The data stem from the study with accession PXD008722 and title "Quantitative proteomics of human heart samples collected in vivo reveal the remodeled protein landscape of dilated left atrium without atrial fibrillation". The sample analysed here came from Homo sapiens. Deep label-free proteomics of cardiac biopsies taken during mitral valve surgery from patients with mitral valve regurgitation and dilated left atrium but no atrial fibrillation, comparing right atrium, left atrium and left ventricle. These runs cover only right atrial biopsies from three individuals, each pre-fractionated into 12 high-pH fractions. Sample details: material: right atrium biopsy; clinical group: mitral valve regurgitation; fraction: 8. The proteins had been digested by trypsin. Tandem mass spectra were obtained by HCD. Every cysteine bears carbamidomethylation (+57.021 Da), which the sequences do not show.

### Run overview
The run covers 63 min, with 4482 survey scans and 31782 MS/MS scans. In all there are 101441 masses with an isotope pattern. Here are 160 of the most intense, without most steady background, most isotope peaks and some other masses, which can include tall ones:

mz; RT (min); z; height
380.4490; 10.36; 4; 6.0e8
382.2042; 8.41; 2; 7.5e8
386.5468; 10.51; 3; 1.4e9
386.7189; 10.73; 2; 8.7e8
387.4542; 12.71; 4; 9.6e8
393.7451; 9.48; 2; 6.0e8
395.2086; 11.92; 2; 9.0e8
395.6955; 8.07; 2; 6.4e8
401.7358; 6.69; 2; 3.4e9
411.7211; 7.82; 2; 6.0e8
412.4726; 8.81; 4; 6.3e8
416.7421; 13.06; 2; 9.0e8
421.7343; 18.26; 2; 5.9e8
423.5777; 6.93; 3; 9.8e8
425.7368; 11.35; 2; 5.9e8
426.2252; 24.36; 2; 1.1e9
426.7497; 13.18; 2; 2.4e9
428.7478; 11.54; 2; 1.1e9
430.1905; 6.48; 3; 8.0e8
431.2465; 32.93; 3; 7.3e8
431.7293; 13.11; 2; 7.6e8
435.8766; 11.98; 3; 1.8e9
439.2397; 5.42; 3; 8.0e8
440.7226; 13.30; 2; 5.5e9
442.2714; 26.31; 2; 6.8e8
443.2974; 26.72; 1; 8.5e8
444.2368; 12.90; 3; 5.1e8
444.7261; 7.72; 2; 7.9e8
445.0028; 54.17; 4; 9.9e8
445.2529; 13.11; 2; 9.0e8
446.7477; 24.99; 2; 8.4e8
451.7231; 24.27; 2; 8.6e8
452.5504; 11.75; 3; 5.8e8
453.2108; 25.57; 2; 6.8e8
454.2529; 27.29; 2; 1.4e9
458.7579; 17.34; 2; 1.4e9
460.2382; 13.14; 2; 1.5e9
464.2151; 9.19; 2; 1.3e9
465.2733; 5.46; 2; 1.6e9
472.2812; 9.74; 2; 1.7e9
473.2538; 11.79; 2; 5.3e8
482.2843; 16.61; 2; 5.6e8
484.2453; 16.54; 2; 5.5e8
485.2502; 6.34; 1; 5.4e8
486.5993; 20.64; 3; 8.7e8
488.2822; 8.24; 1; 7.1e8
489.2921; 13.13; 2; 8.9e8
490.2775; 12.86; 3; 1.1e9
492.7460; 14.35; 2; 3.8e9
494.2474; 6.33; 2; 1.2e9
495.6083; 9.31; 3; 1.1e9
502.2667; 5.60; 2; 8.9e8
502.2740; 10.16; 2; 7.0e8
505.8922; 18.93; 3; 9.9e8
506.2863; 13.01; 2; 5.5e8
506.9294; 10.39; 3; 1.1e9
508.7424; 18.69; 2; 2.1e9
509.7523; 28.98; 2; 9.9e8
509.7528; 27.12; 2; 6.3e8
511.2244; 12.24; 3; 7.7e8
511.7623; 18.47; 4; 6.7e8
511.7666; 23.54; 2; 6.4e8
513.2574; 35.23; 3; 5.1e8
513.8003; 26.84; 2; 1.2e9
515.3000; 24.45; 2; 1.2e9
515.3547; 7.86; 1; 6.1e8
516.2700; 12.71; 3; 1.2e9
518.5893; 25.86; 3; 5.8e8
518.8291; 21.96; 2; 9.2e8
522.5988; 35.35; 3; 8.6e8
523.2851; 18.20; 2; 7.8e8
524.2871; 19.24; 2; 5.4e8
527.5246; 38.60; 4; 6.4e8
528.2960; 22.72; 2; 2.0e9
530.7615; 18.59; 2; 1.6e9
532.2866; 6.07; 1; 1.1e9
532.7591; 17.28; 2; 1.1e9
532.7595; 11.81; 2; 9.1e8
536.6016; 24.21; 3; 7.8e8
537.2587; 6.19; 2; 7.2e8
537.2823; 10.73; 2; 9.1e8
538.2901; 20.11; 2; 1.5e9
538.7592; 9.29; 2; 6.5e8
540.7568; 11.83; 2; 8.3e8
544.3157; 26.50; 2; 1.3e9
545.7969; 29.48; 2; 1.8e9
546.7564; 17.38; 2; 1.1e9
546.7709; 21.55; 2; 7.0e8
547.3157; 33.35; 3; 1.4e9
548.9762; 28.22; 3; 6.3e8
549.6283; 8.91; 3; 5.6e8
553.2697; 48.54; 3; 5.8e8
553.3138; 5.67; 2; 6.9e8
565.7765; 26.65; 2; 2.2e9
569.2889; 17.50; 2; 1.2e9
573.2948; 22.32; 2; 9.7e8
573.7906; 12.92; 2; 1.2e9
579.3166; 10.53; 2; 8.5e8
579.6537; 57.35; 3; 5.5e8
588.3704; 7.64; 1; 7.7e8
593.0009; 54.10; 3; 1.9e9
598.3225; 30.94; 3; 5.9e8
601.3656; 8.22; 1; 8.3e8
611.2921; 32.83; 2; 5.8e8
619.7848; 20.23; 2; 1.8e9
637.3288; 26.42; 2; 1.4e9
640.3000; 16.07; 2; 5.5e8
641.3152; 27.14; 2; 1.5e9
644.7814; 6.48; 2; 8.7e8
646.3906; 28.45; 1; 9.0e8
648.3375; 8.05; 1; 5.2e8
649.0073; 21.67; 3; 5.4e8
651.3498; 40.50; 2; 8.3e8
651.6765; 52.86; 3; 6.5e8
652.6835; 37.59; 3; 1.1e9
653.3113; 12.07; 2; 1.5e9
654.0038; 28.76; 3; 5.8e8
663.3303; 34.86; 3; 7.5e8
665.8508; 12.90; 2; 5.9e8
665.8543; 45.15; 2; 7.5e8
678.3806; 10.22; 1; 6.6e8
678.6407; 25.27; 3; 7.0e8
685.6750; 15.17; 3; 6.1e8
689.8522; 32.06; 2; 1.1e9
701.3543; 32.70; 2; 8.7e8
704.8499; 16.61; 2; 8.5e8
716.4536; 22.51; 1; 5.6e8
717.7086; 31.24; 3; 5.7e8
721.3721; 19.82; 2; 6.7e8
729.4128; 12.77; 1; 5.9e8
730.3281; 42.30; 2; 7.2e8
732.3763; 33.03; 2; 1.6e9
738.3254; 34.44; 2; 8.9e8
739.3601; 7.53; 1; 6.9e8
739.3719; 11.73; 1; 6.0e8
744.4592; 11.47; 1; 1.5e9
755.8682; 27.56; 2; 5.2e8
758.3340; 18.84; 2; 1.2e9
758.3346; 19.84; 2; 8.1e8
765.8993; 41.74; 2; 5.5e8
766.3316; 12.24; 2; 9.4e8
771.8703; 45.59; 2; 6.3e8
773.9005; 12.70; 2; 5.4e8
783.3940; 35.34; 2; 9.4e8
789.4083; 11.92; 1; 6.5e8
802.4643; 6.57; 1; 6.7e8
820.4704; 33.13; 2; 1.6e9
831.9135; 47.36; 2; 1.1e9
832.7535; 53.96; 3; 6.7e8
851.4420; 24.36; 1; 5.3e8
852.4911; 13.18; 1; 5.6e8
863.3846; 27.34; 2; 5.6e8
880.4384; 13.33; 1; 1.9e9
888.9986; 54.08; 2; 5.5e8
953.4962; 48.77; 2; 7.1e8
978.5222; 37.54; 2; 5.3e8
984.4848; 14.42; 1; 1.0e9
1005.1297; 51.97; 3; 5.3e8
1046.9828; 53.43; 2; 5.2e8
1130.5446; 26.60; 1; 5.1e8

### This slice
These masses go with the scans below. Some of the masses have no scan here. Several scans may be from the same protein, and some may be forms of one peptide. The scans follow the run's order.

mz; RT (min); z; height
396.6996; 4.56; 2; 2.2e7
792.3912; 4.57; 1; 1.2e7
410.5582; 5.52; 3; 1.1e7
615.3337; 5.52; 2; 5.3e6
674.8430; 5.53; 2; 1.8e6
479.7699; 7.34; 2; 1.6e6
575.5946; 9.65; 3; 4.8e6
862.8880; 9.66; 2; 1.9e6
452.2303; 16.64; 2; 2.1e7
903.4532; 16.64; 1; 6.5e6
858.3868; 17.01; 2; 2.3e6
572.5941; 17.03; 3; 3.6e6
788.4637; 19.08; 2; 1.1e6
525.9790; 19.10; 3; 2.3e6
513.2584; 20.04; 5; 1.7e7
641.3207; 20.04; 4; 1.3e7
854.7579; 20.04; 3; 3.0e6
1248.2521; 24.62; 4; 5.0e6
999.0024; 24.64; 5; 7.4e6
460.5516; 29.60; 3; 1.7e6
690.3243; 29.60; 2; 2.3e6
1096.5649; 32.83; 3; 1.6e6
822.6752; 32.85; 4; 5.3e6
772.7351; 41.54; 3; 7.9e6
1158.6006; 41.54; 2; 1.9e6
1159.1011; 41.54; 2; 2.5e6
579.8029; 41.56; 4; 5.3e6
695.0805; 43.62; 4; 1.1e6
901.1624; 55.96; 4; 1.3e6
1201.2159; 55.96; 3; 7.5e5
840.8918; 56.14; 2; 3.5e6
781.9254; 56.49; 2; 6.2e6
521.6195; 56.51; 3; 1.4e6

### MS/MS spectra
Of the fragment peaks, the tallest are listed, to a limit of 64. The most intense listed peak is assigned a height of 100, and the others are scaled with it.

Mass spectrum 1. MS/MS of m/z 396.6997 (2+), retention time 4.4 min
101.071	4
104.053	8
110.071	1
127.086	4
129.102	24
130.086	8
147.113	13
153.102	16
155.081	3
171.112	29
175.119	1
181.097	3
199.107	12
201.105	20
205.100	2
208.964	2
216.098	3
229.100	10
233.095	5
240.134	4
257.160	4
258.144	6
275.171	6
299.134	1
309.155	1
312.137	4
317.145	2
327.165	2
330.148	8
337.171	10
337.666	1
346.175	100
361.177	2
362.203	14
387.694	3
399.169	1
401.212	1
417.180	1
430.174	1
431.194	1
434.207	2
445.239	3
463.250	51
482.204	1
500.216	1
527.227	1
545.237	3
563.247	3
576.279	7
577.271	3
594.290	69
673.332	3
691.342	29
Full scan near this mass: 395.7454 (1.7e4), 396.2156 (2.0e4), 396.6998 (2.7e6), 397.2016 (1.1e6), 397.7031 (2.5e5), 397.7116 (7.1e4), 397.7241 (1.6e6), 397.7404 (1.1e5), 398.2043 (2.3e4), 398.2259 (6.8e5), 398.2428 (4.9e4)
ID: TPMTSQK
Reliability: firm, 99%
Assignments: 101.071 (Q immonium), 104.053 (M immonium), 129.102 (y1-H2O), 130.086 (y1-NH3), 147.113 (y1), 171.112 (a2), 181.097 (b2-H2O), 199.107 (b2), 201.105 (PM-CO internal), 205.100 (MT-CO internal), 216.098 (SQ internal), 229.100 (PM internal), 233.095 (MT internal), 257.160 (y2-H2O), 258.144 (y2-NH3), 275.171 (y2), 299.134 (TSQ-H2O internal), 312.137 (b3-H2O), 317.145 (TSQ internal), 330.148 (b3), 337.171 (y6-H2O²⁺), 346.175 (y6²⁺), 362.203 (y3), 387.694 (precursor-H2O²⁺), 417.180 (PMTS internal), 431.194 (b4), 445.239 (y4-H2O), 463.250 (y4), 500.216 (b5-H2O), 545.237 (PMTSQ internal), 576.279 (y5-H2O), 594.290 (y5), 673.332 (y6-H2O), 691.342 (y6)

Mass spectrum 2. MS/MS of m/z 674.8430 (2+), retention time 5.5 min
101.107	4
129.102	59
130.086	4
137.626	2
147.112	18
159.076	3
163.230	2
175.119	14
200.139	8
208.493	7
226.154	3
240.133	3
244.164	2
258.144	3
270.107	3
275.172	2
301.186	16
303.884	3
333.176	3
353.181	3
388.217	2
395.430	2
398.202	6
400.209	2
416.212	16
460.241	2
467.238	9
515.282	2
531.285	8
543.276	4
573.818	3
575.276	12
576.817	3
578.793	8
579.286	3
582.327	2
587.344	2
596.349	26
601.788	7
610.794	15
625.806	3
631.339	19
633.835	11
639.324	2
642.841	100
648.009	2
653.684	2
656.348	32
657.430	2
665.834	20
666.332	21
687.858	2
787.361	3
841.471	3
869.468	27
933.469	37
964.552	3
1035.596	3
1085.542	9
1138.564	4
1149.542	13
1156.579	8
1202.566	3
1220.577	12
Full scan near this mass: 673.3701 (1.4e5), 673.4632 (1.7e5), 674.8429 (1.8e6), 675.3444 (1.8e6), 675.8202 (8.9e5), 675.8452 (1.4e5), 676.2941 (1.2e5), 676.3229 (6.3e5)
ID: KASEPKEVM[Oxidation]GEK
Reliability: firm, 99%
Assignments: 101.107 (a1), 129.102 (y1-H2O), 130.086 (y1-NH3), 147.112 (y1), 200.139 (b2), 258.144 (y2-H2O), 333.176 (y3), 388.217 (a4), 398.202 (b4-H2O), 416.212 (b4), 467.238 (y8²⁺), 515.282 (y5-CH4SO), 543.276 (y10-CH4SO²⁺), 575.276 (y10²⁺), 578.793 (y11-CH4SO²⁺), 601.788 (b11²⁺), 610.794 (y11²⁺), 642.841 (precursor-CH4SO²⁺), 665.834 (precursor-H2O²⁺), 666.332 (precursor-NH3²⁺), 841.471 (a8), 869.468 (b8), 933.469 (y8), 1085.542 (y10-CH4SO), 1138.564 (b11-CH4SO), 1149.542 (y10), 1156.579 (y11-CH4SO), 1202.566 (b11), 1220.577 (y11)

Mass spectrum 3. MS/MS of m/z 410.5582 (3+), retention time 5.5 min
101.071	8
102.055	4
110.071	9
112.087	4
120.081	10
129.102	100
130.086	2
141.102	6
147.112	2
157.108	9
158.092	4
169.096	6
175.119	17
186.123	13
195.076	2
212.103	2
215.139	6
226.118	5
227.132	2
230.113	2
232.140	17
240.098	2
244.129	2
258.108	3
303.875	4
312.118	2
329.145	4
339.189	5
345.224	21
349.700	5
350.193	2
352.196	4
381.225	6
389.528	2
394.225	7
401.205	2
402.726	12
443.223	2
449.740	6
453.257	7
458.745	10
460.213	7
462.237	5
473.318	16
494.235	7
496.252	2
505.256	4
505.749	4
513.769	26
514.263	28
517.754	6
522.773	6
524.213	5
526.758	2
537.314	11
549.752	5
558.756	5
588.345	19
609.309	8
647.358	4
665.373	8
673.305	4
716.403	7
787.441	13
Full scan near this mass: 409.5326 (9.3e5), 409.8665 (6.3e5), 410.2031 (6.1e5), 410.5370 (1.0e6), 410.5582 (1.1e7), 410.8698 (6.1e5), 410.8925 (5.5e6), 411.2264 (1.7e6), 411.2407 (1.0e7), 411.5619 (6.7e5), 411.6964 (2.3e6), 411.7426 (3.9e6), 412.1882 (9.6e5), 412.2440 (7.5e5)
ID: GKQEAQDKLGR
Reliability: firm, 99%
Assignments: 101.071 (Q immonium), 102.055 (E immonium), 112.087 (R-NH3 immonium), 157.108 (y1-H2O), 158.092 (y1-NH3), 169.096 (b2-NH3), 175.119 (y1), 186.123 (b2), 230.113 (QE-CO internal), 232.140 (y2), 240.098 (QE-H2O internal), 244.129 (DK internal), 258.108 (QE internal), 329.145 (QEA internal), 345.224 (y3), 349.700 (y6-H2O²⁺), 350.193 (y6-NH3²⁺), 394.225 (y7²⁺), 443.223 (b4), 449.740 (y8-H2O²⁺), 458.745 (y8²⁺), 473.318 (y4), 496.252 (b5-H2O), 513.769 (y9-H2O²⁺), 514.263 (b5), 522.773 (y9²⁺), 588.345 (y5), 716.403 (y6), 787.441 (y7)

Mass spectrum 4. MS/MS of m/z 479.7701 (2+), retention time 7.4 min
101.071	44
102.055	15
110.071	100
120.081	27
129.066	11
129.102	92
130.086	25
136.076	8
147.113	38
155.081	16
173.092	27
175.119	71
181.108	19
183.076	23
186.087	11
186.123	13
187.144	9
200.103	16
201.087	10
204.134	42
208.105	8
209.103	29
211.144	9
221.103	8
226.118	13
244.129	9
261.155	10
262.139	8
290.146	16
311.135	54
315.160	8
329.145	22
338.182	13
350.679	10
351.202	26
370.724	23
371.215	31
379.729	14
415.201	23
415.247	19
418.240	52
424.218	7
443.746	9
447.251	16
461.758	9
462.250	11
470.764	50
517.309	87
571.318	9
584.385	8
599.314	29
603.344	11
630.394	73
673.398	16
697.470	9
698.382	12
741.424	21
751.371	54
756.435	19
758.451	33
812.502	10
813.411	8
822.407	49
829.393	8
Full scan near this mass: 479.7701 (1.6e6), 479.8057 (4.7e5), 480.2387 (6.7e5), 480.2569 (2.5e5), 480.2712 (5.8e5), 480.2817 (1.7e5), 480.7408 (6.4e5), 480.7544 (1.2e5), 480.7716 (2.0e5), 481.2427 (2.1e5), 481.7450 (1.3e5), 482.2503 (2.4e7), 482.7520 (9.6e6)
ID: EAQLVKDR
Reliability: firm, 99%
Assignments: 101.071 (Q immonium), 102.055 (a1), 173.092 (a2), 175.119 (y1), 183.076 (b2-H2O), 200.103 (AQ internal), 201.087 (b2), 244.129 (KD internal), 290.146 (y2), 311.135 (b3-H2O), 329.145 (b3), 370.724 (y6-H2O²⁺), 371.215 (y6-NH3²⁺), 379.729 (y6²⁺), 415.247 (y7²⁺), 418.240 (y3), 424.218 (b4-H2O), 470.764 (precursor-H2O²⁺), 517.309 (y4), 630.394 (y5), 741.424 (y6-NH3), 758.451 (y6)

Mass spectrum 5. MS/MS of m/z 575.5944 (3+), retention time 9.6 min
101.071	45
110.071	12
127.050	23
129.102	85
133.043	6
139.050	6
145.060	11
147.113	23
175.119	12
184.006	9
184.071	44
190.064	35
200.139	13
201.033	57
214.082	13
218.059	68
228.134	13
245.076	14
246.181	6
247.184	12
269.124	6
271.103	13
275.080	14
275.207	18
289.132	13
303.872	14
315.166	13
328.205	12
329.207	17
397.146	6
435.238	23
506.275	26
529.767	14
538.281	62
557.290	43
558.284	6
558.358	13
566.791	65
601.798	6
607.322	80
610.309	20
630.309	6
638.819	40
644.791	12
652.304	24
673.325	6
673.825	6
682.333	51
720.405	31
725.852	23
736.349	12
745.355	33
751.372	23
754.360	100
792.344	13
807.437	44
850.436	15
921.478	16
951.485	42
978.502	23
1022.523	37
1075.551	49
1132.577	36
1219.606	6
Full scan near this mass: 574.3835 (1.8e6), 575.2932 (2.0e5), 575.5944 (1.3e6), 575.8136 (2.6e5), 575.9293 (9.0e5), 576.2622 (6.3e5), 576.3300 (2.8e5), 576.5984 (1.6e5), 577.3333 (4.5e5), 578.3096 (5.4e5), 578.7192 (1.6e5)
ID: GCGSSGSGPGNSITACKK
Reliability: firm, 99%
Assignments: 127.050 (GS-H2O internal), 129.102 (y1-H2O), 133.043 (C(cam) immonium), 145.060 (GS internal), 147.113 (y1), 190.064 (a2), 218.059 (b2), 269.124 (PGN internal), 275.080 (b3), 275.207 (y2), 289.132 (CK internal), 315.166 (NSI internal), 435.238 (y3), 506.275 (y4), 529.767 (y10-NH3²⁺), 538.281 (y10²⁺), 558.284 (y11-NH3²⁺), 566.791 (y11²⁺), 601.798 (y12-NH3²⁺), 607.322 (y5), 610.309 (y12²⁺), 630.309 (y13-NH3²⁺), 638.819 (y13²⁺), 673.325 (y14-H2O²⁺), 673.825 (y14-NH3²⁺), 682.333 (y14²⁺), 720.405 (y6), 725.852 (y15²⁺), 745.355 (y16-H2O²⁺), 754.360 (y16²⁺), 807.437 (y7), 921.478 (y8), 978.502 (y9), 1075.551 (y10), 1132.577 (y11), 1219.606 (y12)

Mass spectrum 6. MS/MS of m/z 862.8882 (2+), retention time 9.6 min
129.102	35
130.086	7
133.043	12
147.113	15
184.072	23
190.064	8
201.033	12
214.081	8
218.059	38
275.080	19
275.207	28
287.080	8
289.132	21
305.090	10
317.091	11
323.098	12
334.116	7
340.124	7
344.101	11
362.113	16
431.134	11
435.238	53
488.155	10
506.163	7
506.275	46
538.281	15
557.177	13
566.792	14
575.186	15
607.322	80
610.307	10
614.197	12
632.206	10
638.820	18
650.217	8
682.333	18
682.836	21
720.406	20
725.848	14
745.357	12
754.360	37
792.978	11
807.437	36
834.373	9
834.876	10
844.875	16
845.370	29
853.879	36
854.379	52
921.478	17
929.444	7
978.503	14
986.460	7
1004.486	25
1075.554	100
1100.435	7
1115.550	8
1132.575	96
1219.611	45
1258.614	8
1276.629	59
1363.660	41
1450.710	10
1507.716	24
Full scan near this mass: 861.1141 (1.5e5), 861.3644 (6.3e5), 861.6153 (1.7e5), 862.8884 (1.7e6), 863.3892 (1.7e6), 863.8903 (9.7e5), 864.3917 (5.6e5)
Same neutral mass as scan 5, in a different charge state and at about the same time. Shared peaks include scan 5's y11, y11²⁺, y12, y12²⁺, y13²⁺, y14²⁺, y15²⁺ and y16²⁺.
ID: GCGSSGSGPGNSITACKK
Reliability: firm, 99%
Assignments: 129.102 (y1-H2O), 130.086 (y1-NH3), 133.043 (C(cam) immonium), 147.113 (y1), 190.064 (a2), 218.059 (b2), 275.080 (b3), 275.207 (y2), 287.080 (CGS-H2O internal), 289.132 (CK internal), 305.090 (CGS internal), 334.116 (a4), 344.101 (b4-H2O), 362.113 (b4), 431.134 (b5-H2O), 435.238 (y3), 488.155 (b6-H2O), 506.163 (b6), 506.275 (y4), 538.281 (y10²⁺), 566.792 (y11²⁺), 575.186 (b7-H2O), 607.322 (y5), 610.307 (y12²⁺), 632.206 (b8-H2O), 638.820 (y13²⁺), 650.217 (b8), 682.333 (y14²⁺), 682.836 (y14²⁺ iso1), 720.406 (y6), 725.848 (y15²⁺), 745.357 (y16-H2O²⁺), 754.360 (y16²⁺), 807.437 (y7), 834.373 (y17²⁺), 834.876 (y17²⁺ iso1), 853.879 (precursor-H2O²⁺), 854.379 (precursor-NH3²⁺), 921.478 (y8), 978.503 (y9), 1075.554 (y10), 1100.435 (b13-H2O), 1115.550 (y11-NH3), 1132.575 (y11), 1219.611 (y12), 1258.614 (y13-H2O), 1276.629 (y13), 1363.660 (y14), 1507.716 (y16)

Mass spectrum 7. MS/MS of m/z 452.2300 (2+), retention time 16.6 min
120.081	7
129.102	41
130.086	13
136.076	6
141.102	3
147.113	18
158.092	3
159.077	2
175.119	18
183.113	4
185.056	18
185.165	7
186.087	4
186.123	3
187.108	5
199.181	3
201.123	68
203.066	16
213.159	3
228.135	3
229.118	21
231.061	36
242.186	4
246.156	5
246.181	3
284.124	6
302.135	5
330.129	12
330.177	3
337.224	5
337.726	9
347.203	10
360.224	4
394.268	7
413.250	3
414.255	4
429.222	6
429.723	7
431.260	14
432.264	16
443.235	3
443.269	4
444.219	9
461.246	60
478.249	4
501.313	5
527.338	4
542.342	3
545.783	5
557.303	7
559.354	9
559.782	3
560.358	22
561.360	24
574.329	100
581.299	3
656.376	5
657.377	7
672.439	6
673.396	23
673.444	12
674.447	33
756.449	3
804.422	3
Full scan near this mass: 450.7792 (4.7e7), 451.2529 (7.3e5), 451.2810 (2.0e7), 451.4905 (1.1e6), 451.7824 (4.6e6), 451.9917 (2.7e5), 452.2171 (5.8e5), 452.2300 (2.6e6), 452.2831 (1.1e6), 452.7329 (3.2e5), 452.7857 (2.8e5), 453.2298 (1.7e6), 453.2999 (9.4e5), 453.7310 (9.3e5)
ID: DDVLNTAR
Reliability: firm, 99%
Assignments: 158.092 (y1-NH3), 175.119 (y1), 185.165 (VL-CO internal), 203.066 (a2), 213.159 (VL internal), 228.135 (LN internal), 231.061 (b2), 246.156 (y2), 302.135 (a3), 330.129 (b3), 330.177 (y3-NH3), 347.203 (y3), 443.235 (y4-H2O), 444.219 (y4-NH3), 461.246 (y4), 557.303 (y5-NH3), 574.329 (y5), 656.376 (y6-NH3), 673.396 (y6)
Likely also present: DLLKANVK [z=2] - 147.113 (y1), 229.118 (b2), 246.181 (y2), 360.224 (y3), 431.260 (y4), 559.354 (y5), 672.439 (y6)

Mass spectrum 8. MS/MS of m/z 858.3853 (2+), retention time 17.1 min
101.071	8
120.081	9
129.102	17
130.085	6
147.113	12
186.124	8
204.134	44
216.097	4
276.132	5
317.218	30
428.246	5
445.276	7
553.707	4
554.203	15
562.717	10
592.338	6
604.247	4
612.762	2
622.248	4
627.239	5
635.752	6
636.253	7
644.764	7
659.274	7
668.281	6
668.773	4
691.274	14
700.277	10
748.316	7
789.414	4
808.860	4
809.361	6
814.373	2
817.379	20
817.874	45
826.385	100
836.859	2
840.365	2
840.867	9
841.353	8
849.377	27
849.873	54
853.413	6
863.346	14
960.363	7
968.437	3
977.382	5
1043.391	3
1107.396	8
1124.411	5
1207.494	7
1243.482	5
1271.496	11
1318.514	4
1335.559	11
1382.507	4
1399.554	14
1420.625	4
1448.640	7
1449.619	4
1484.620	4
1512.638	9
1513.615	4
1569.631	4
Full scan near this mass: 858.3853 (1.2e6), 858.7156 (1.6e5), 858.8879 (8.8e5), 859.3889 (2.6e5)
ID: QSSSSRDDNM[Oxidation]FQIGK
Reliability: firm, 99%
Assignments: 101.071 (a1), 120.081 (F immonium), 129.102 (y1-H2O), 130.085 (y1-NH3), 147.113 (y1), 186.124 (y2-H2O), 204.134 (y2), 216.097 (b2), 276.132 (FQ internal), 317.218 (y3), 428.246 (y4-NH3), 445.276 (y4), 553.707 (b10-H2O²⁺), 554.203 (b10-NH3²⁺), 562.717 (b10²⁺), 592.338 (y5), 627.239 (b11-H2O²⁺), 636.253 (b11²⁺), 691.274 (b12-H2O²⁺), 700.277 (b12²⁺), 748.316 (b7), 826.385 (precursor-CH4SO²⁺), 849.377 (precursor-H2O²⁺), 849.873 (precursor-NH3²⁺), 853.413 (y7), 863.346 (b8), 960.363 (b9-NH3), 968.437 (y8), 977.382 (b9), 1107.396 (b10-NH3), 1124.411 (b10), 1207.494 (b11-CH4SO), 1271.496 (b11), 1335.559 (b12-CH4SO), 1382.507 (b12-NH3), 1399.554 (b12), 1448.640 (b13-CH4SO), 1512.638 (b13), 1569.631 (b14)

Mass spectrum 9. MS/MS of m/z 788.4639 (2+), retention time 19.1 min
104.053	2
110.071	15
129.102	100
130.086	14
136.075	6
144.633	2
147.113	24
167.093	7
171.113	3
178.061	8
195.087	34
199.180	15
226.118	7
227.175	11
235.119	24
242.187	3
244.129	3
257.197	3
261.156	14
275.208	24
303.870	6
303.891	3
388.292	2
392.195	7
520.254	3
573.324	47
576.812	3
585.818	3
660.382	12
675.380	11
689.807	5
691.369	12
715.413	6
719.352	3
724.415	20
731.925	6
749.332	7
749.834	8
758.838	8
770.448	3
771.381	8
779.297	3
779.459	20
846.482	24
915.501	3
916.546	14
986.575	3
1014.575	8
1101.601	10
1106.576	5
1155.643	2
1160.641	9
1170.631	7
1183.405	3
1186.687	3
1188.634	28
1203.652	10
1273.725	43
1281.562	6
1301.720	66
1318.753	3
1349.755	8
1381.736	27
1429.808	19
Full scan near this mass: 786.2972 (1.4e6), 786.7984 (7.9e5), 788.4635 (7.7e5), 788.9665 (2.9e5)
ID: LLYNRPGTVSSLKK
Reliability: firm, 99%
Assignments: 129.102 (y1-H2O), 130.086 (y1-NH3), 136.075 (Y immonium), 147.113 (y1), 199.180 (a2), 227.175 (b2), 257.197 (y2-H2O), 275.208 (y2), 388.292 (y3), 585.818 (b11-H2O²⁺), 660.382 (b5), 675.380 (y12²⁺), 715.413 (b13²⁺), 731.925 (y13²⁺), 779.459 (precursor-H2O²⁺), 915.501 (b8), 916.546 (y9), 986.575 (a9), 1014.575 (b9), 1101.601 (b10), 1160.641 (a11), 1170.631 (b11-H2O), 1186.687 (y11), 1188.634 (b11), 1273.725 (a12), 1301.720 (b12), 1349.755 (y12), 1429.808 (b13)

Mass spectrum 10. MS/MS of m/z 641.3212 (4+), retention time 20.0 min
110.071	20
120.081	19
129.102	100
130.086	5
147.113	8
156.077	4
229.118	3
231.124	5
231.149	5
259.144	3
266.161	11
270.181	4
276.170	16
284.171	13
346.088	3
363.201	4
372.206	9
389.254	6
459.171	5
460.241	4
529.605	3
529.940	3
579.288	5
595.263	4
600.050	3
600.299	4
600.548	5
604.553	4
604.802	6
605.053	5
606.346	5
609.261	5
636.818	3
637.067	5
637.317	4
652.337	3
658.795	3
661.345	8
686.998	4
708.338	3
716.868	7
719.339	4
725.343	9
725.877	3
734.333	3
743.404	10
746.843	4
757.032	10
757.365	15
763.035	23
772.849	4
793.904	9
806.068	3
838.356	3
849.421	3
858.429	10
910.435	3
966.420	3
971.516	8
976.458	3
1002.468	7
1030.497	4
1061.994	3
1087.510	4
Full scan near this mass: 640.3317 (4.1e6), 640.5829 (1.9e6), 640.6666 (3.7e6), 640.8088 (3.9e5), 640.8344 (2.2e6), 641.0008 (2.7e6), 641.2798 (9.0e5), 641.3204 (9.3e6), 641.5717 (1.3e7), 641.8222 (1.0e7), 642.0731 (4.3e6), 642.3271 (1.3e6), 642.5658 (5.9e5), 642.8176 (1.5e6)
ID: FKLDDDLEHQGGHVLDHGHKHK
Reliability: firm, 99%
Assignments: 110.071 (H immonium), 120.081 (F immonium), 129.102 (y1-H2O), 130.086 (y1-NH3), 147.113 (y1), 229.118 (LD internal), 259.144 (b2-NH3), 266.161 (y2-H2O), 276.170 (b2), 284.171 (y2), 346.088 (DDD internal), 372.206 (y6²⁺), 389.254 (b3), 459.171 (LDDD internal), 460.241 (HGHK internal), 529.605 (y14³⁺), 529.940 (y14³⁺ iso1), 604.553 (y21⁴⁺), 604.802 (y21⁴⁺ iso1), 605.053 (y21⁴⁺ iso2), 606.346 (y5), 636.818 (precursor-H2O⁴⁺), 637.067 (precursor-NH3⁴⁺), 637.317 (precursor-NH3⁴⁺ iso1), 652.337 (y12-H2O²⁺), 661.345 (y12²⁺), 686.998 (y18³⁺), 716.868 (y13-NH3²⁺), 725.343 (y19³⁺), 734.333 (b6), 743.404 (y6), 746.843 (b13²⁺), 763.035 (y20³⁺), 793.904 (y14²⁺), 849.421 (y15-H2O²⁺), 858.429 (y7), 910.435 (b16²⁺), 971.516 (y8), 976.458 (b8), 1087.510 (y19²⁺)

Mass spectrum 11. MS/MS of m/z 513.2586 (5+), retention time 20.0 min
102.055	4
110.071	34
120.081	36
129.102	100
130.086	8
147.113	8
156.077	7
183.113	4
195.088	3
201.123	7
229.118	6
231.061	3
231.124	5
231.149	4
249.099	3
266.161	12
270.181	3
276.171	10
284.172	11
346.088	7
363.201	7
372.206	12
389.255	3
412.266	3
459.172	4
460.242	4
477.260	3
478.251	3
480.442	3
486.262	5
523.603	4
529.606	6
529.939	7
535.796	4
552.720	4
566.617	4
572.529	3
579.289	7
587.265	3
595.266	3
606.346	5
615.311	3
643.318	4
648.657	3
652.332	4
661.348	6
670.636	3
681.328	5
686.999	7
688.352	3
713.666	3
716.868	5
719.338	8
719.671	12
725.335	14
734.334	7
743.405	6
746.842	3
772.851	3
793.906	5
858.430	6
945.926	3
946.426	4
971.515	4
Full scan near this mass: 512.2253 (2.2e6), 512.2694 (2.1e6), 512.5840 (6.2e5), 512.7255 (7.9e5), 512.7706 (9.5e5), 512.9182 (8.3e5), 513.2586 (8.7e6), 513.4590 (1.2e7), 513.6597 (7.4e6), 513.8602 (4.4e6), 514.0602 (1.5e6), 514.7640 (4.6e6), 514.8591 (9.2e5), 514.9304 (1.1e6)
The same neutral mass as scan 10, in a different charge state and at about the same time. Recurring here: that scan's y6²⁺, y7, y8, y12²⁺, y14²⁺, y14³⁺, y18³⁺ and y19³⁺.
ID: FKLDDDLEHQGGHVLDHGHKHK
Reliability: firm, 99%
Assignments: 102.055 (E immonium), 110.071 (H immonium), 120.081 (F immonium), 129.102 (y1-H2O), 130.086 (y1-NH3), 147.113 (y1), 195.088 (GH internal), 201.123 (LD-CO internal), 229.118 (LD internal), 231.061 (DD internal), 266.161 (y2-H2O), 276.171 (b2), 284.172 (y2), 346.088 (DDD internal), 372.206 (y6²⁺), 389.255 (b3), 412.266 (y3), 459.172 (LDDD internal), 460.242 (HGHK internal), 477.260 (y8-H2O²⁺), 486.262 (y8²⁺), 529.606 (y14³⁺), 529.939 (y14³⁺ iso1), 535.796 (y9²⁺), 606.346 (y5), 648.657 (y17³⁺), 661.348 (y12²⁺), 686.999 (y18³⁺), 716.868 (y13-NH3²⁺), 725.335 (y19³⁺), 734.334 (b6), 743.405 (y6), 746.842 (b13²⁺), 793.906 (y14²⁺), 858.430 (y7), 971.515 (y8)

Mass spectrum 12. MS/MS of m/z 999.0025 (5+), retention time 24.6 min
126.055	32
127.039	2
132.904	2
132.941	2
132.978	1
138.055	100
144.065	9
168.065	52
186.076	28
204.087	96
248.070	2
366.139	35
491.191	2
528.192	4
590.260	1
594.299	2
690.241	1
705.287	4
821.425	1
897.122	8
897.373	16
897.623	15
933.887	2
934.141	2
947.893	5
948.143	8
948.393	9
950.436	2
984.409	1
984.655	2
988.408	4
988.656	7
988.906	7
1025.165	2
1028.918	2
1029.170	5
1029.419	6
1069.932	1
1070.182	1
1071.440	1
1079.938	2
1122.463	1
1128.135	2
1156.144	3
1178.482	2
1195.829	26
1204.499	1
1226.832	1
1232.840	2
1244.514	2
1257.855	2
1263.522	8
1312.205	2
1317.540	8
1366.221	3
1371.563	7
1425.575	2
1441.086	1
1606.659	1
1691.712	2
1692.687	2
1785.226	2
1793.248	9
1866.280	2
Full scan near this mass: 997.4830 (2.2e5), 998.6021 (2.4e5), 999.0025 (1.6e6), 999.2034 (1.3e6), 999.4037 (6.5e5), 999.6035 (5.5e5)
ID: SCKDVDECALGTHN[Glycan:HexNAc4Hex4Fuc1]CSEAETCHNIQGSFR selected as M+2
Reliability: good, 90%
Assignments: 138.055 (HexNAc fragment oxonium), 144.065 (HexNAc fragment oxonium), 168.065 (HexNAc-2H2O oxonium), 186.076 (HexNAc-H2O oxonium), 204.087 (HexNAc oxonium), 248.070 (b2), 366.139 (HexHexNAc oxonium), 491.191 (b4), 528.192 (Hex2HexNAc oxonium), 590.260 (b5), 594.299 (y5), 705.287 (b6), 821.425 (y7), 897.122 (Y1⁴⁺), 897.373 (Y1⁴⁺ iso1), 897.623 (Y1⁴⁺ iso2), 947.893 (Y2⁴⁺), 948.143 (Y2⁴⁺ iso1), 948.393 (Y2⁴⁺ iso2), 984.409 (Y2+Fuc⁴⁺), 984.655 (Y2+Fuc⁴⁺ iso1), 988.408 (Y3⁴⁺), 988.656 (Y3⁴⁺ iso1), 988.906 (Y3⁴⁺ iso2), 1028.918 (Y4⁴⁺), 1029.170 (Y4⁴⁺ iso1), 1029.419 (Y4⁴⁺ iso2), 1128.135 (Y0³⁺), 1178.482 (b10), 1195.829 (Y1³⁺), 1244.514 (Y1+Fuc³⁺), 1263.522 (Y2³⁺), 1312.205 (Y2+Fuc³⁺), 1317.540 (Y3³⁺), 1371.563 (Y4³⁺), 1425.575 (Y5³⁺), 1691.712 (Y0²⁺), 1793.248 (Y1²⁺), 1866.280 (Y1+Fuc²⁺)

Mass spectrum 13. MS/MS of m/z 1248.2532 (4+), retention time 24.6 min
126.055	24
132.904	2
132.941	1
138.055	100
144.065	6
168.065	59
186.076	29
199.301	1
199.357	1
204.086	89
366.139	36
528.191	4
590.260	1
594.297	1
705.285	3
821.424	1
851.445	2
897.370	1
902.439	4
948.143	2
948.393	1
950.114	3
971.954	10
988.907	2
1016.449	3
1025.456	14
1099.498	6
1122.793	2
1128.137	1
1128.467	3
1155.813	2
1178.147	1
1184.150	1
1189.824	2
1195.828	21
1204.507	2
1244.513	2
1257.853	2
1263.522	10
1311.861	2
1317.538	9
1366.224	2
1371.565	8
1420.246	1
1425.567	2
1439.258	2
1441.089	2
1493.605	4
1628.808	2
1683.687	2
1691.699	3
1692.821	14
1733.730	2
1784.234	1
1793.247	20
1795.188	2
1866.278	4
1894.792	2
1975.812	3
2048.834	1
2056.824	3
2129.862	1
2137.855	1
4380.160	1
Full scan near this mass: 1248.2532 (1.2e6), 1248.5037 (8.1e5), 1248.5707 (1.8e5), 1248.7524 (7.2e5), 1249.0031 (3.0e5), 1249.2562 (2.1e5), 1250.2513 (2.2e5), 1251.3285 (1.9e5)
ID: unassigned

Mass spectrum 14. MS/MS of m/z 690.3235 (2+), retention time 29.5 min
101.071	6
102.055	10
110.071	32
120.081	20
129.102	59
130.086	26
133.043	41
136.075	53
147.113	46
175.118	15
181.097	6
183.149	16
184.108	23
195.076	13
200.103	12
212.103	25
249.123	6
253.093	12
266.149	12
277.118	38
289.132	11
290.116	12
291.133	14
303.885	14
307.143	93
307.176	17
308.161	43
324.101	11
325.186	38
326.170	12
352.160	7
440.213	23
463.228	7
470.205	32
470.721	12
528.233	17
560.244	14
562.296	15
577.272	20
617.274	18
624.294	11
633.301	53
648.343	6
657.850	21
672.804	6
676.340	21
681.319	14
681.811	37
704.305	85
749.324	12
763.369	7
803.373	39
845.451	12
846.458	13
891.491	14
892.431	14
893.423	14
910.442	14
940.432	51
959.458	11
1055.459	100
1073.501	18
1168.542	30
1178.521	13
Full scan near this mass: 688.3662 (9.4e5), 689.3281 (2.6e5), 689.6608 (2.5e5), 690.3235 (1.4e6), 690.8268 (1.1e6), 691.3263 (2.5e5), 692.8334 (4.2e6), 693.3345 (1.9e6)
ID: NPIDHVSFYCK
Reliability: firm, 99%
Assignments: 110.071 (H immonium), 120.081 (F immonium), 129.102 (y1-H2O), 130.086 (y1-NH3), 133.043 (C(cam) immonium), 136.075 (Y immonium), 147.113 (y1), 184.108 (a2), 195.076 (b2-NH3), 212.103 (b2), 253.093 (DH internal), 289.132 (y2-H2O), 290.116 (y2-NH3), 307.143 (y2), 307.176 (b3-H2O), 308.161 (b3-NH3), 324.101 (YC internal), 325.186 (b3), 326.170 (PID internal), 352.160 (DHV internal), 440.213 (b4), 463.228 (PIDH internal), 470.205 (y3), 470.721 (y7²⁺), 528.233 (y8²⁺), 560.244 (b5-NH3), 562.296 (PIDHV internal), 577.272 (b5), 617.274 (y4), 624.294 (y10-H2O²⁺), 633.301 (y10²⁺), 648.343 (a6), 676.340 (b6), 681.319 (precursor-H2O²⁺), 681.811 (precursor-NH3²⁺), 704.305 (y5), 763.369 (b7), 803.373 (y6), 892.431 (b8-H2O), 910.442 (b8), 940.432 (y7), 1055.459 (y8), 1073.501 (b9), 1168.542 (y9)

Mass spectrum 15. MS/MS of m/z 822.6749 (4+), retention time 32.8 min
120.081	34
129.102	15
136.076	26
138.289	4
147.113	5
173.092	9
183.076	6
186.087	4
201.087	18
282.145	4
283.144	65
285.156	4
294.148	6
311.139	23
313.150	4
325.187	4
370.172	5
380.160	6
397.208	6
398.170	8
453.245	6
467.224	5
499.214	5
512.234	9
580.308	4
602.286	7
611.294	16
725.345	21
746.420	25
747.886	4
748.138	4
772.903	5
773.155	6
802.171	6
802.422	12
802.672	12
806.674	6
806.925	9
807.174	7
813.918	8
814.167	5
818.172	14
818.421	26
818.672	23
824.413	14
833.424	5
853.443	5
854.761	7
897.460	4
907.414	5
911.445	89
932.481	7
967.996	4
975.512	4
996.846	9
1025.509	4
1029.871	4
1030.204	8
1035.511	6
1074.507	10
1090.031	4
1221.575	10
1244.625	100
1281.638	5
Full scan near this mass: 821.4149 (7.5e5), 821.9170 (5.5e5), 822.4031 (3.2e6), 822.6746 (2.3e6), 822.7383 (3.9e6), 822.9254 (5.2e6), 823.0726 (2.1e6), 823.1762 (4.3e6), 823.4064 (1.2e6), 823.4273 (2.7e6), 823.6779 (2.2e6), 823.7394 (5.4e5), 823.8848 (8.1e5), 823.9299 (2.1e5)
ID: EAVGQLKPTGKEDTQTLQSLQKENQELM[Oxidation]K
Reliability: good, 90%
Assignments: 129.102 (y1-H2O), 147.113 (y1), 173.092 (a2), 183.076 (b2-H2O), 201.087 (b2), 282.145 (b3-H2O), 294.148 (y2), 467.224 (b5-H2O), 580.308 (b6-H2O), 747.886 (y26⁴⁺), 748.138 (y26⁴⁺ iso1), 806.674 (precursor-CH4SO⁴⁺), 806.925 (precursor-CH4SO⁴⁺ iso1), 807.174 (precursor-CH4SO⁴⁺ iso2), 818.172 (precursor-H2O⁴⁺), 818.421 (precursor-NH3⁴⁺), 818.672 (precursor-NH3⁴⁺ iso1), 833.424 (b16-H2O²⁺), 853.443 (y14²⁺), 854.761 (y22³⁺), 897.460 (y23³⁺), 907.414 (y7), 967.996 (y16²⁺), 996.846 (y26³⁺), 1025.509 (y17²⁺), 1029.871 (y27³⁺), 1030.204 (y27³⁺ iso1), 1035.511 (y8), 1090.031 (y18²⁺), 1281.638 (y22²⁺)

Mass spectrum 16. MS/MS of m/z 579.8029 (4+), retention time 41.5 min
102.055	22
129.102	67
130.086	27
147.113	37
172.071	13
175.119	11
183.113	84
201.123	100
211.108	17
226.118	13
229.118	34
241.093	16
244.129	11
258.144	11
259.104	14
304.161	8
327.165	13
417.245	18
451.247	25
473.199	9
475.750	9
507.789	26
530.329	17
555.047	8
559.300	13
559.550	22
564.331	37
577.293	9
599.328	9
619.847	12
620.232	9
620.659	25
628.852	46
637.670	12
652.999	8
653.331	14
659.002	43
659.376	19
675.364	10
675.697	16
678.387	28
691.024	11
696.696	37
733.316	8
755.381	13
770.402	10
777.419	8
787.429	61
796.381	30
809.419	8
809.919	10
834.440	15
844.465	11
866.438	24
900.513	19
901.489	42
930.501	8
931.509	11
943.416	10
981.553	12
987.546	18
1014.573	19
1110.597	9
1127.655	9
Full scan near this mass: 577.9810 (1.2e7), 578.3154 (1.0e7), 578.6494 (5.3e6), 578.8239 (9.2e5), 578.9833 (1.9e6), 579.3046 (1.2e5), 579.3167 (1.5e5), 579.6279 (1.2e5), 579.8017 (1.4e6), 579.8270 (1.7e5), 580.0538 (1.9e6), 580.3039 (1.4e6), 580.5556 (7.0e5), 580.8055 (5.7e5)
ID: EVLDKNDM[Oxidation]VELLGPRPFAEK
Reliability: firm, 99%
Assignments: 102.055 (a1), 129.102 (y1-H2O), 130.086 (y1-NH3), 147.113 (y1), 201.123 (a2), 211.108 (b2-H2O), 229.118 (b2), 244.129 (DK internal), 258.144 (y2-H2O), 451.247 (y8²⁺), 473.199 (DKND internal), 507.789 (y9²⁺), 564.331 (y10²⁺), 619.847 (y11-H2O²⁺), 620.659 (y16³⁺), 628.852 (y11²⁺), 659.002 (y17³⁺), 678.387 (y12²⁺), 696.696 (y18³⁺), 777.419 (y14-CH4SO²⁺), 796.381 (b7-H2O), 809.419 (y14²⁺), 809.919 (y14²⁺ iso1), 834.440 (y15-CH4SO²⁺), 844.465 (y7), 866.438 (y15²⁺), 901.489 (y8), 943.416 (b8-H2O), 1014.573 (y9), 1127.655 (y10)

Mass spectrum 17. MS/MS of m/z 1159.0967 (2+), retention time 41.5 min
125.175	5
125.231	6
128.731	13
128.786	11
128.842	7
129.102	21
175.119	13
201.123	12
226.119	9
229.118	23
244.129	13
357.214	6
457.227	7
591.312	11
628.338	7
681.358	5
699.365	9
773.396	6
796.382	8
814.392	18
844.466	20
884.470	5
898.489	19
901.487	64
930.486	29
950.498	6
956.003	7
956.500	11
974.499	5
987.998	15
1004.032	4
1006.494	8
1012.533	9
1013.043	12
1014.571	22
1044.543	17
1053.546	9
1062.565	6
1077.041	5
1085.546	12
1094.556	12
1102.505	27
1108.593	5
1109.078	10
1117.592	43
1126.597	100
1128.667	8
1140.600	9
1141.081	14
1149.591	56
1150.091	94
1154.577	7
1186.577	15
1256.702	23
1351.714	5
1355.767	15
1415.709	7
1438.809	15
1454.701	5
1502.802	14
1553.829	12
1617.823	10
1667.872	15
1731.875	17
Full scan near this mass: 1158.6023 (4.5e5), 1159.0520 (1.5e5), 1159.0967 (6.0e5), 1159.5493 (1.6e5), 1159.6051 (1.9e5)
ID: EVLDKNDM[Oxidation]VELLGPRPFAEK selected as M+1
Reliability: firm, 99%
Assignments: 129.102 (y1-H2O), 201.123 (a2), 229.118 (b2), 244.129 (DK internal), 357.214 (LDK internal), 457.227 (b4), 591.312 (y5), 681.358 (b6-H2O), 699.365 (b6), 796.382 (b7-H2O), 814.392 (b7), 844.466 (y7), 898.489 (y16-CH4SO²⁺), 901.487 (y8), 930.486 (y16²⁺), 956.003 (y17-CH4SO²⁺), 956.500 (y17-CH4SO²⁺ iso1), 987.998 (y17²⁺), 1014.571 (y9), 1044.543 (y18²⁺), 1085.546 (b19²⁺), 1126.597 (precursor-CH4SO²⁺), 1149.591 (precursor-H2O²⁺), 1150.091 (precursor-NH3²⁺), 1256.702 (y11), 1351.714 (b12-CH4SO), 1355.767 (y12), 1415.709 (b12), 1438.809 (y13-CH4SO), 1502.802 (y13), 1553.829 (y14-CH4SO), 1617.823 (y14), 1667.872 (y15-CH4SO), 1731.875 (y15)

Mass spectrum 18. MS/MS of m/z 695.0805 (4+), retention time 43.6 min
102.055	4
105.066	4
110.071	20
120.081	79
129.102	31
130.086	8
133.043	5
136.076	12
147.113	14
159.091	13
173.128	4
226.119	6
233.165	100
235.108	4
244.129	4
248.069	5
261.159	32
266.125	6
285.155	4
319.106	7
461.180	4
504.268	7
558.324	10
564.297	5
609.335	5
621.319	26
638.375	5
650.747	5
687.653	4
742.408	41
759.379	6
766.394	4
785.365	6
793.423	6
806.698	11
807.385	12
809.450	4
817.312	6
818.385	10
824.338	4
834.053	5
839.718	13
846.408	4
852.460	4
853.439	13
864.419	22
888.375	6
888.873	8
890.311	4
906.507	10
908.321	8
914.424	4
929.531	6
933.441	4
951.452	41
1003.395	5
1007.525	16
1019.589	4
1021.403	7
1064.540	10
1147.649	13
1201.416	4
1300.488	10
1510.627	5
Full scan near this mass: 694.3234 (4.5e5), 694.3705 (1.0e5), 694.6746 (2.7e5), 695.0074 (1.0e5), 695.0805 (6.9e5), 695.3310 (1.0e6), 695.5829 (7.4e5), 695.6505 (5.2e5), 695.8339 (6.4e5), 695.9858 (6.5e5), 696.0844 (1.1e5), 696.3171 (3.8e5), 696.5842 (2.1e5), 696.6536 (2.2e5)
ID: FIVDGWHEM[Oxidation]DAENPLHQPSPSLNK
Reliability: good, 90%
Assignments: 102.055 (E immonium), 110.071 (H immonium), 120.081 (F immonium), 129.102 (y1-H2O), 130.086 (y1-NH3), 147.113 (y1), 159.091 (W immonium), 226.119 (QP internal), 233.165 (a2), 244.129 (y2-NH3), 261.159 (b2), 266.125 (HQ internal), 504.268 (y9²⁺), 558.324 (y5), 609.335 (y11²⁺), 742.408 (y7), 766.394 (y14²⁺), 806.698 (y21³⁺), 839.718 (b22³⁺), 852.460 (y8-H2O), 853.439 (y8-NH3), 1007.525 (y9)

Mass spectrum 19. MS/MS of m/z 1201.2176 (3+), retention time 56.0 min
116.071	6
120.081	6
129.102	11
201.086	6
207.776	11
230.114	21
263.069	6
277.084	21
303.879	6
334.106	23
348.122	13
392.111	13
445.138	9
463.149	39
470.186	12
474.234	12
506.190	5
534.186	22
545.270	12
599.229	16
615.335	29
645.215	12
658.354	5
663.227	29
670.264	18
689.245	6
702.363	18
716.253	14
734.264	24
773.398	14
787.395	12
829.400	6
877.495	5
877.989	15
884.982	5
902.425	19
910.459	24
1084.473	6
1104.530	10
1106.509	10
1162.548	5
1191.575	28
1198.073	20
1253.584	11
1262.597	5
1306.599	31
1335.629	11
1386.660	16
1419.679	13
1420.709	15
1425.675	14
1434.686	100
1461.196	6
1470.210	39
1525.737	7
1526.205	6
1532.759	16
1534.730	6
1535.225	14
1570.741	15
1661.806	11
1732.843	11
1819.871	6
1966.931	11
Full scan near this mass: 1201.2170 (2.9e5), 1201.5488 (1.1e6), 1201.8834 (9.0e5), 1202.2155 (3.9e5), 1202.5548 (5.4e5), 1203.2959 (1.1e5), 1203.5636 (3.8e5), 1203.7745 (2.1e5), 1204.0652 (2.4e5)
ID: ADM[Oxidation]EAEAPTFQALEDFSAELIDSGHHASPEIEK
Reliability: firm, 99%
Assignments: 120.081 (F immonium), 129.102 (y1-H2O), 201.086 (EA internal), 263.069 (DM[Oxidation] internal), 277.084 (M[Oxidation]E internal), 334.106 (b3), 348.122 (M[Oxidation]EA internal), 392.111 (DM[Oxidation]E internal), 445.138 (b4-H2O), 463.149 (b4), 470.186 (b5-CH4SO), 474.234 (PTFQ internal), 506.190 (a5), 534.186 (b5), 545.270 (PTFQA internal), 599.229 (b6-CH4SO), 615.335 (y5), 645.215 (b6-H2O), 658.354 (PTFQAL internal), 663.227 (b6), 670.264 (b7-CH4SO), 702.363 (y6), 716.253 (b7-H2O), 734.264 (b7), 773.398 (y7), 910.459 (y8), 1104.530 (y10), 1162.548 (y21²⁺), 1191.575 (y11), 1198.073 (y22²⁺), 1253.584 (y23-NH3²⁺), 1306.599 (y12), 1335.629 (y24²⁺), 1419.679 (y13), 1425.675 (y26-H2O²⁺), 1434.686 (y26²⁺), 1461.196 (y27-H2O²⁺), 1470.210 (y27²⁺), 1525.737 (y28-H2O²⁺), 1526.205 (y28-NH3²⁺), 1532.759 (y14), 1534.730 (y28²⁺), 1535.225 (y28²⁺ iso1), 1661.806 (y15), 1732.843 (y16), 1819.871 (y17), 1966.931 (y18)

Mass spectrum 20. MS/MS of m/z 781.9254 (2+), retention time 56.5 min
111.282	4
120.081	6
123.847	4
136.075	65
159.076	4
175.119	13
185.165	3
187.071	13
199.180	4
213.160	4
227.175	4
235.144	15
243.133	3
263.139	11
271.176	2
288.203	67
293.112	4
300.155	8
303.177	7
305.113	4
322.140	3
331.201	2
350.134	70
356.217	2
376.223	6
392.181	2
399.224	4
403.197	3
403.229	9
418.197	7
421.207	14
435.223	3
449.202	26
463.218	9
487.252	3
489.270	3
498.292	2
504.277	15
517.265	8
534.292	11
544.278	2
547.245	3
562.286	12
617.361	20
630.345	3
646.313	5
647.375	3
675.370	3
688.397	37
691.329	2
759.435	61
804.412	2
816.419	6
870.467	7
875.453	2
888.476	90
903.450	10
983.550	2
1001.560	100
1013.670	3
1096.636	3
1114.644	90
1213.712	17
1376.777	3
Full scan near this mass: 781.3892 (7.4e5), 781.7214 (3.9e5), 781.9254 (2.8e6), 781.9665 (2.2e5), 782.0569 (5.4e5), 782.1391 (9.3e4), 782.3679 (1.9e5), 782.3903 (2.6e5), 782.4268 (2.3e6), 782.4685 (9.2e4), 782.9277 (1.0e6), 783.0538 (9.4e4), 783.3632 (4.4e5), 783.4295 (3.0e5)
ID: GEYVLLEAALTDLR
Reliability: firm, 99%
Assignments: 136.075 (Y immonium), 159.076 (a2), 175.119 (y1), 185.165 (VL-CO internal), 187.071 (b2), 199.180 (LL-CO internal), 213.160 (VL internal), 227.175 (LL internal), 235.144 (YV-CO internal), 243.133 (LE internal), 263.139 (YV internal), 271.176 (y2-NH3), 288.203 (y2), 293.112 (EY internal), 322.140 (a3), 350.134 (b3), 356.217 (LLE internal), 376.223 (YVL internal), 392.181 (EYV internal), 403.229 (y3), 421.207 (a4), 449.202 (b4), 487.252 (y4-NH3), 504.277 (y4), 534.292 (a5), 544.278 (b5-H2O), 562.286 (b5), 617.361 (y5), 647.375 (a6), 675.370 (b6), 688.397 (y6), 759.435 (y7), 804.412 (b7), 870.467 (y8-H2O), 875.453 (b8), 888.476 (y8), 983.550 (y9-H2O), 1001.560 (y9), 1096.636 (y10-H2O), 1114.644 (y10), 1213.712 (y11), 1376.777 (y12)

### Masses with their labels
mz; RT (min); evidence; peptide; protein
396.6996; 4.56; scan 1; TPMTSQK; HADH
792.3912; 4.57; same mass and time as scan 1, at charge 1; TPMTSQK; HADH
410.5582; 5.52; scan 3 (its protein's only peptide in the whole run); GKQEAQDKLGR; ITSN1 (rests on one peptide)
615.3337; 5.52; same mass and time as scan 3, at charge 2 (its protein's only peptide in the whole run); GKQEAQDKLGR; ITSN1 (rests on one peptide)
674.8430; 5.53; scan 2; KASEPKEVM[Oxidation]GEK; AFG3L2
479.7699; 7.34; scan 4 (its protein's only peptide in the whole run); EAQLVKDR; SLC12A6 (or a close relative) (rests on one peptide)
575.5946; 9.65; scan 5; GCGSSGSGPGNSITACKK; SPHKAP
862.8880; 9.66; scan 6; GCGSSGSGPGNSITACKK; SPHKAP
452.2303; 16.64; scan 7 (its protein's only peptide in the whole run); DDVLNTAR; TMLHE (or a close relative) (rests on one peptide)
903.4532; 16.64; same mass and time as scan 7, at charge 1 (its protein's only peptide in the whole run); DDVLNTAR; TMLHE (or a close relative) (rests on one peptide)
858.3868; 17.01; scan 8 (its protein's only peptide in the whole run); QSSSSRDDNM[Oxidation]FQIGK; SUB1 (rests on one peptide)
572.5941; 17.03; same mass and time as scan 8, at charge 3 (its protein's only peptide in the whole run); QSSSSRDDNM[Oxidation]FQIGK; SUB1 (rests on one peptide)
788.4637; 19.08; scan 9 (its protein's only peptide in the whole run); LLYNRPGTVSSLKK; DEK (rests on one peptide)
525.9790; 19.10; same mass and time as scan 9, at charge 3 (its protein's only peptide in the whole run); LLYNRPGTVSSLKK; DEK (rests on one peptide)
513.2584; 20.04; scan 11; FKLDDDLEHQGGHVLDHGHKHK; KNG1
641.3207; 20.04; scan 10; FKLDDDLEHQGGHVLDHGHKHK; KNG1
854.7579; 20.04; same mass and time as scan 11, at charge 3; FKLDDDLEHQGGHVLDHGHKHK; KNG1
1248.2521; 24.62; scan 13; unknown; -
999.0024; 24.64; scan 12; SCKDVDECALGTHN[Glycan:HexNAc4Hex4Fuc1]CSEAETCHNIQGSFR selected as M+2; FBLN2
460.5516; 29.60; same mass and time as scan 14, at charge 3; NPIDHVSFYCK; SAMHD1
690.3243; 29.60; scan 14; NPIDHVSFYCK; SAMHD1
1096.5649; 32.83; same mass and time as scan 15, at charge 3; EAVGQLKPTGKEDTQTLQSLQKENQELM[Oxidation]K; NES
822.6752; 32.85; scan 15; EAVGQLKPTGKEDTQTLQSLQKENQELM[Oxidation]K; NES
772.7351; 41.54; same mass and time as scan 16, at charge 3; EVLDKNDM[Oxidation]VELLGPRPFAEK; AFG3L2
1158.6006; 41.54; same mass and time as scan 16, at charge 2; EVLDKNDM[Oxidation]VELLGPRPFAEK; AFG3L2
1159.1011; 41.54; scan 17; EVLDKNDM[Oxidation]VELLGPRPFAEK selected as M+1; AFG3L2
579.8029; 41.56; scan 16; EVLDKNDM[Oxidation]VELLGPRPFAEK; AFG3L2
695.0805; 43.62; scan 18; FIVDGWHEM[Oxidation]DAENPLHQPSPSLNK; HADH
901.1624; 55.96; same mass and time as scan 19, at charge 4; ADM[Oxidation]EAEAPTFQALEDFSAELIDSGHHASPEIEK; SPTA1
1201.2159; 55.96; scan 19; ADM[Oxidation]EAEAPTFQALEDFSAELIDSGHHASPEIEK; SPTA1
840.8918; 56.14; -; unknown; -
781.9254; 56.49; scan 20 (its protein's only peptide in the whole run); GEYVLLEAALTDLR; SUSD2 (rests on one peptide)
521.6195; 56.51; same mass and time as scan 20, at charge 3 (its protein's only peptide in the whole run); GEYVLLEAALTDLR; SUSD2 (rests on one peptide)

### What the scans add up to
- Scans 1 and 18: 2 peptides of Hydroxyacyl-coenzyme A dehydrogenase, mitochondrial (HADH, Q16836). These scans cover residues 186-192 and 272-295 of its 314 residues.
- Scans 2, 16 and 17: 2 peptides of Mitochondrial inner membrane m-AAA protease component AFG3L2 (AFG3L2, Q9Y4W6). These scans cover residues 85-96 and 734-753 of its 797 residues.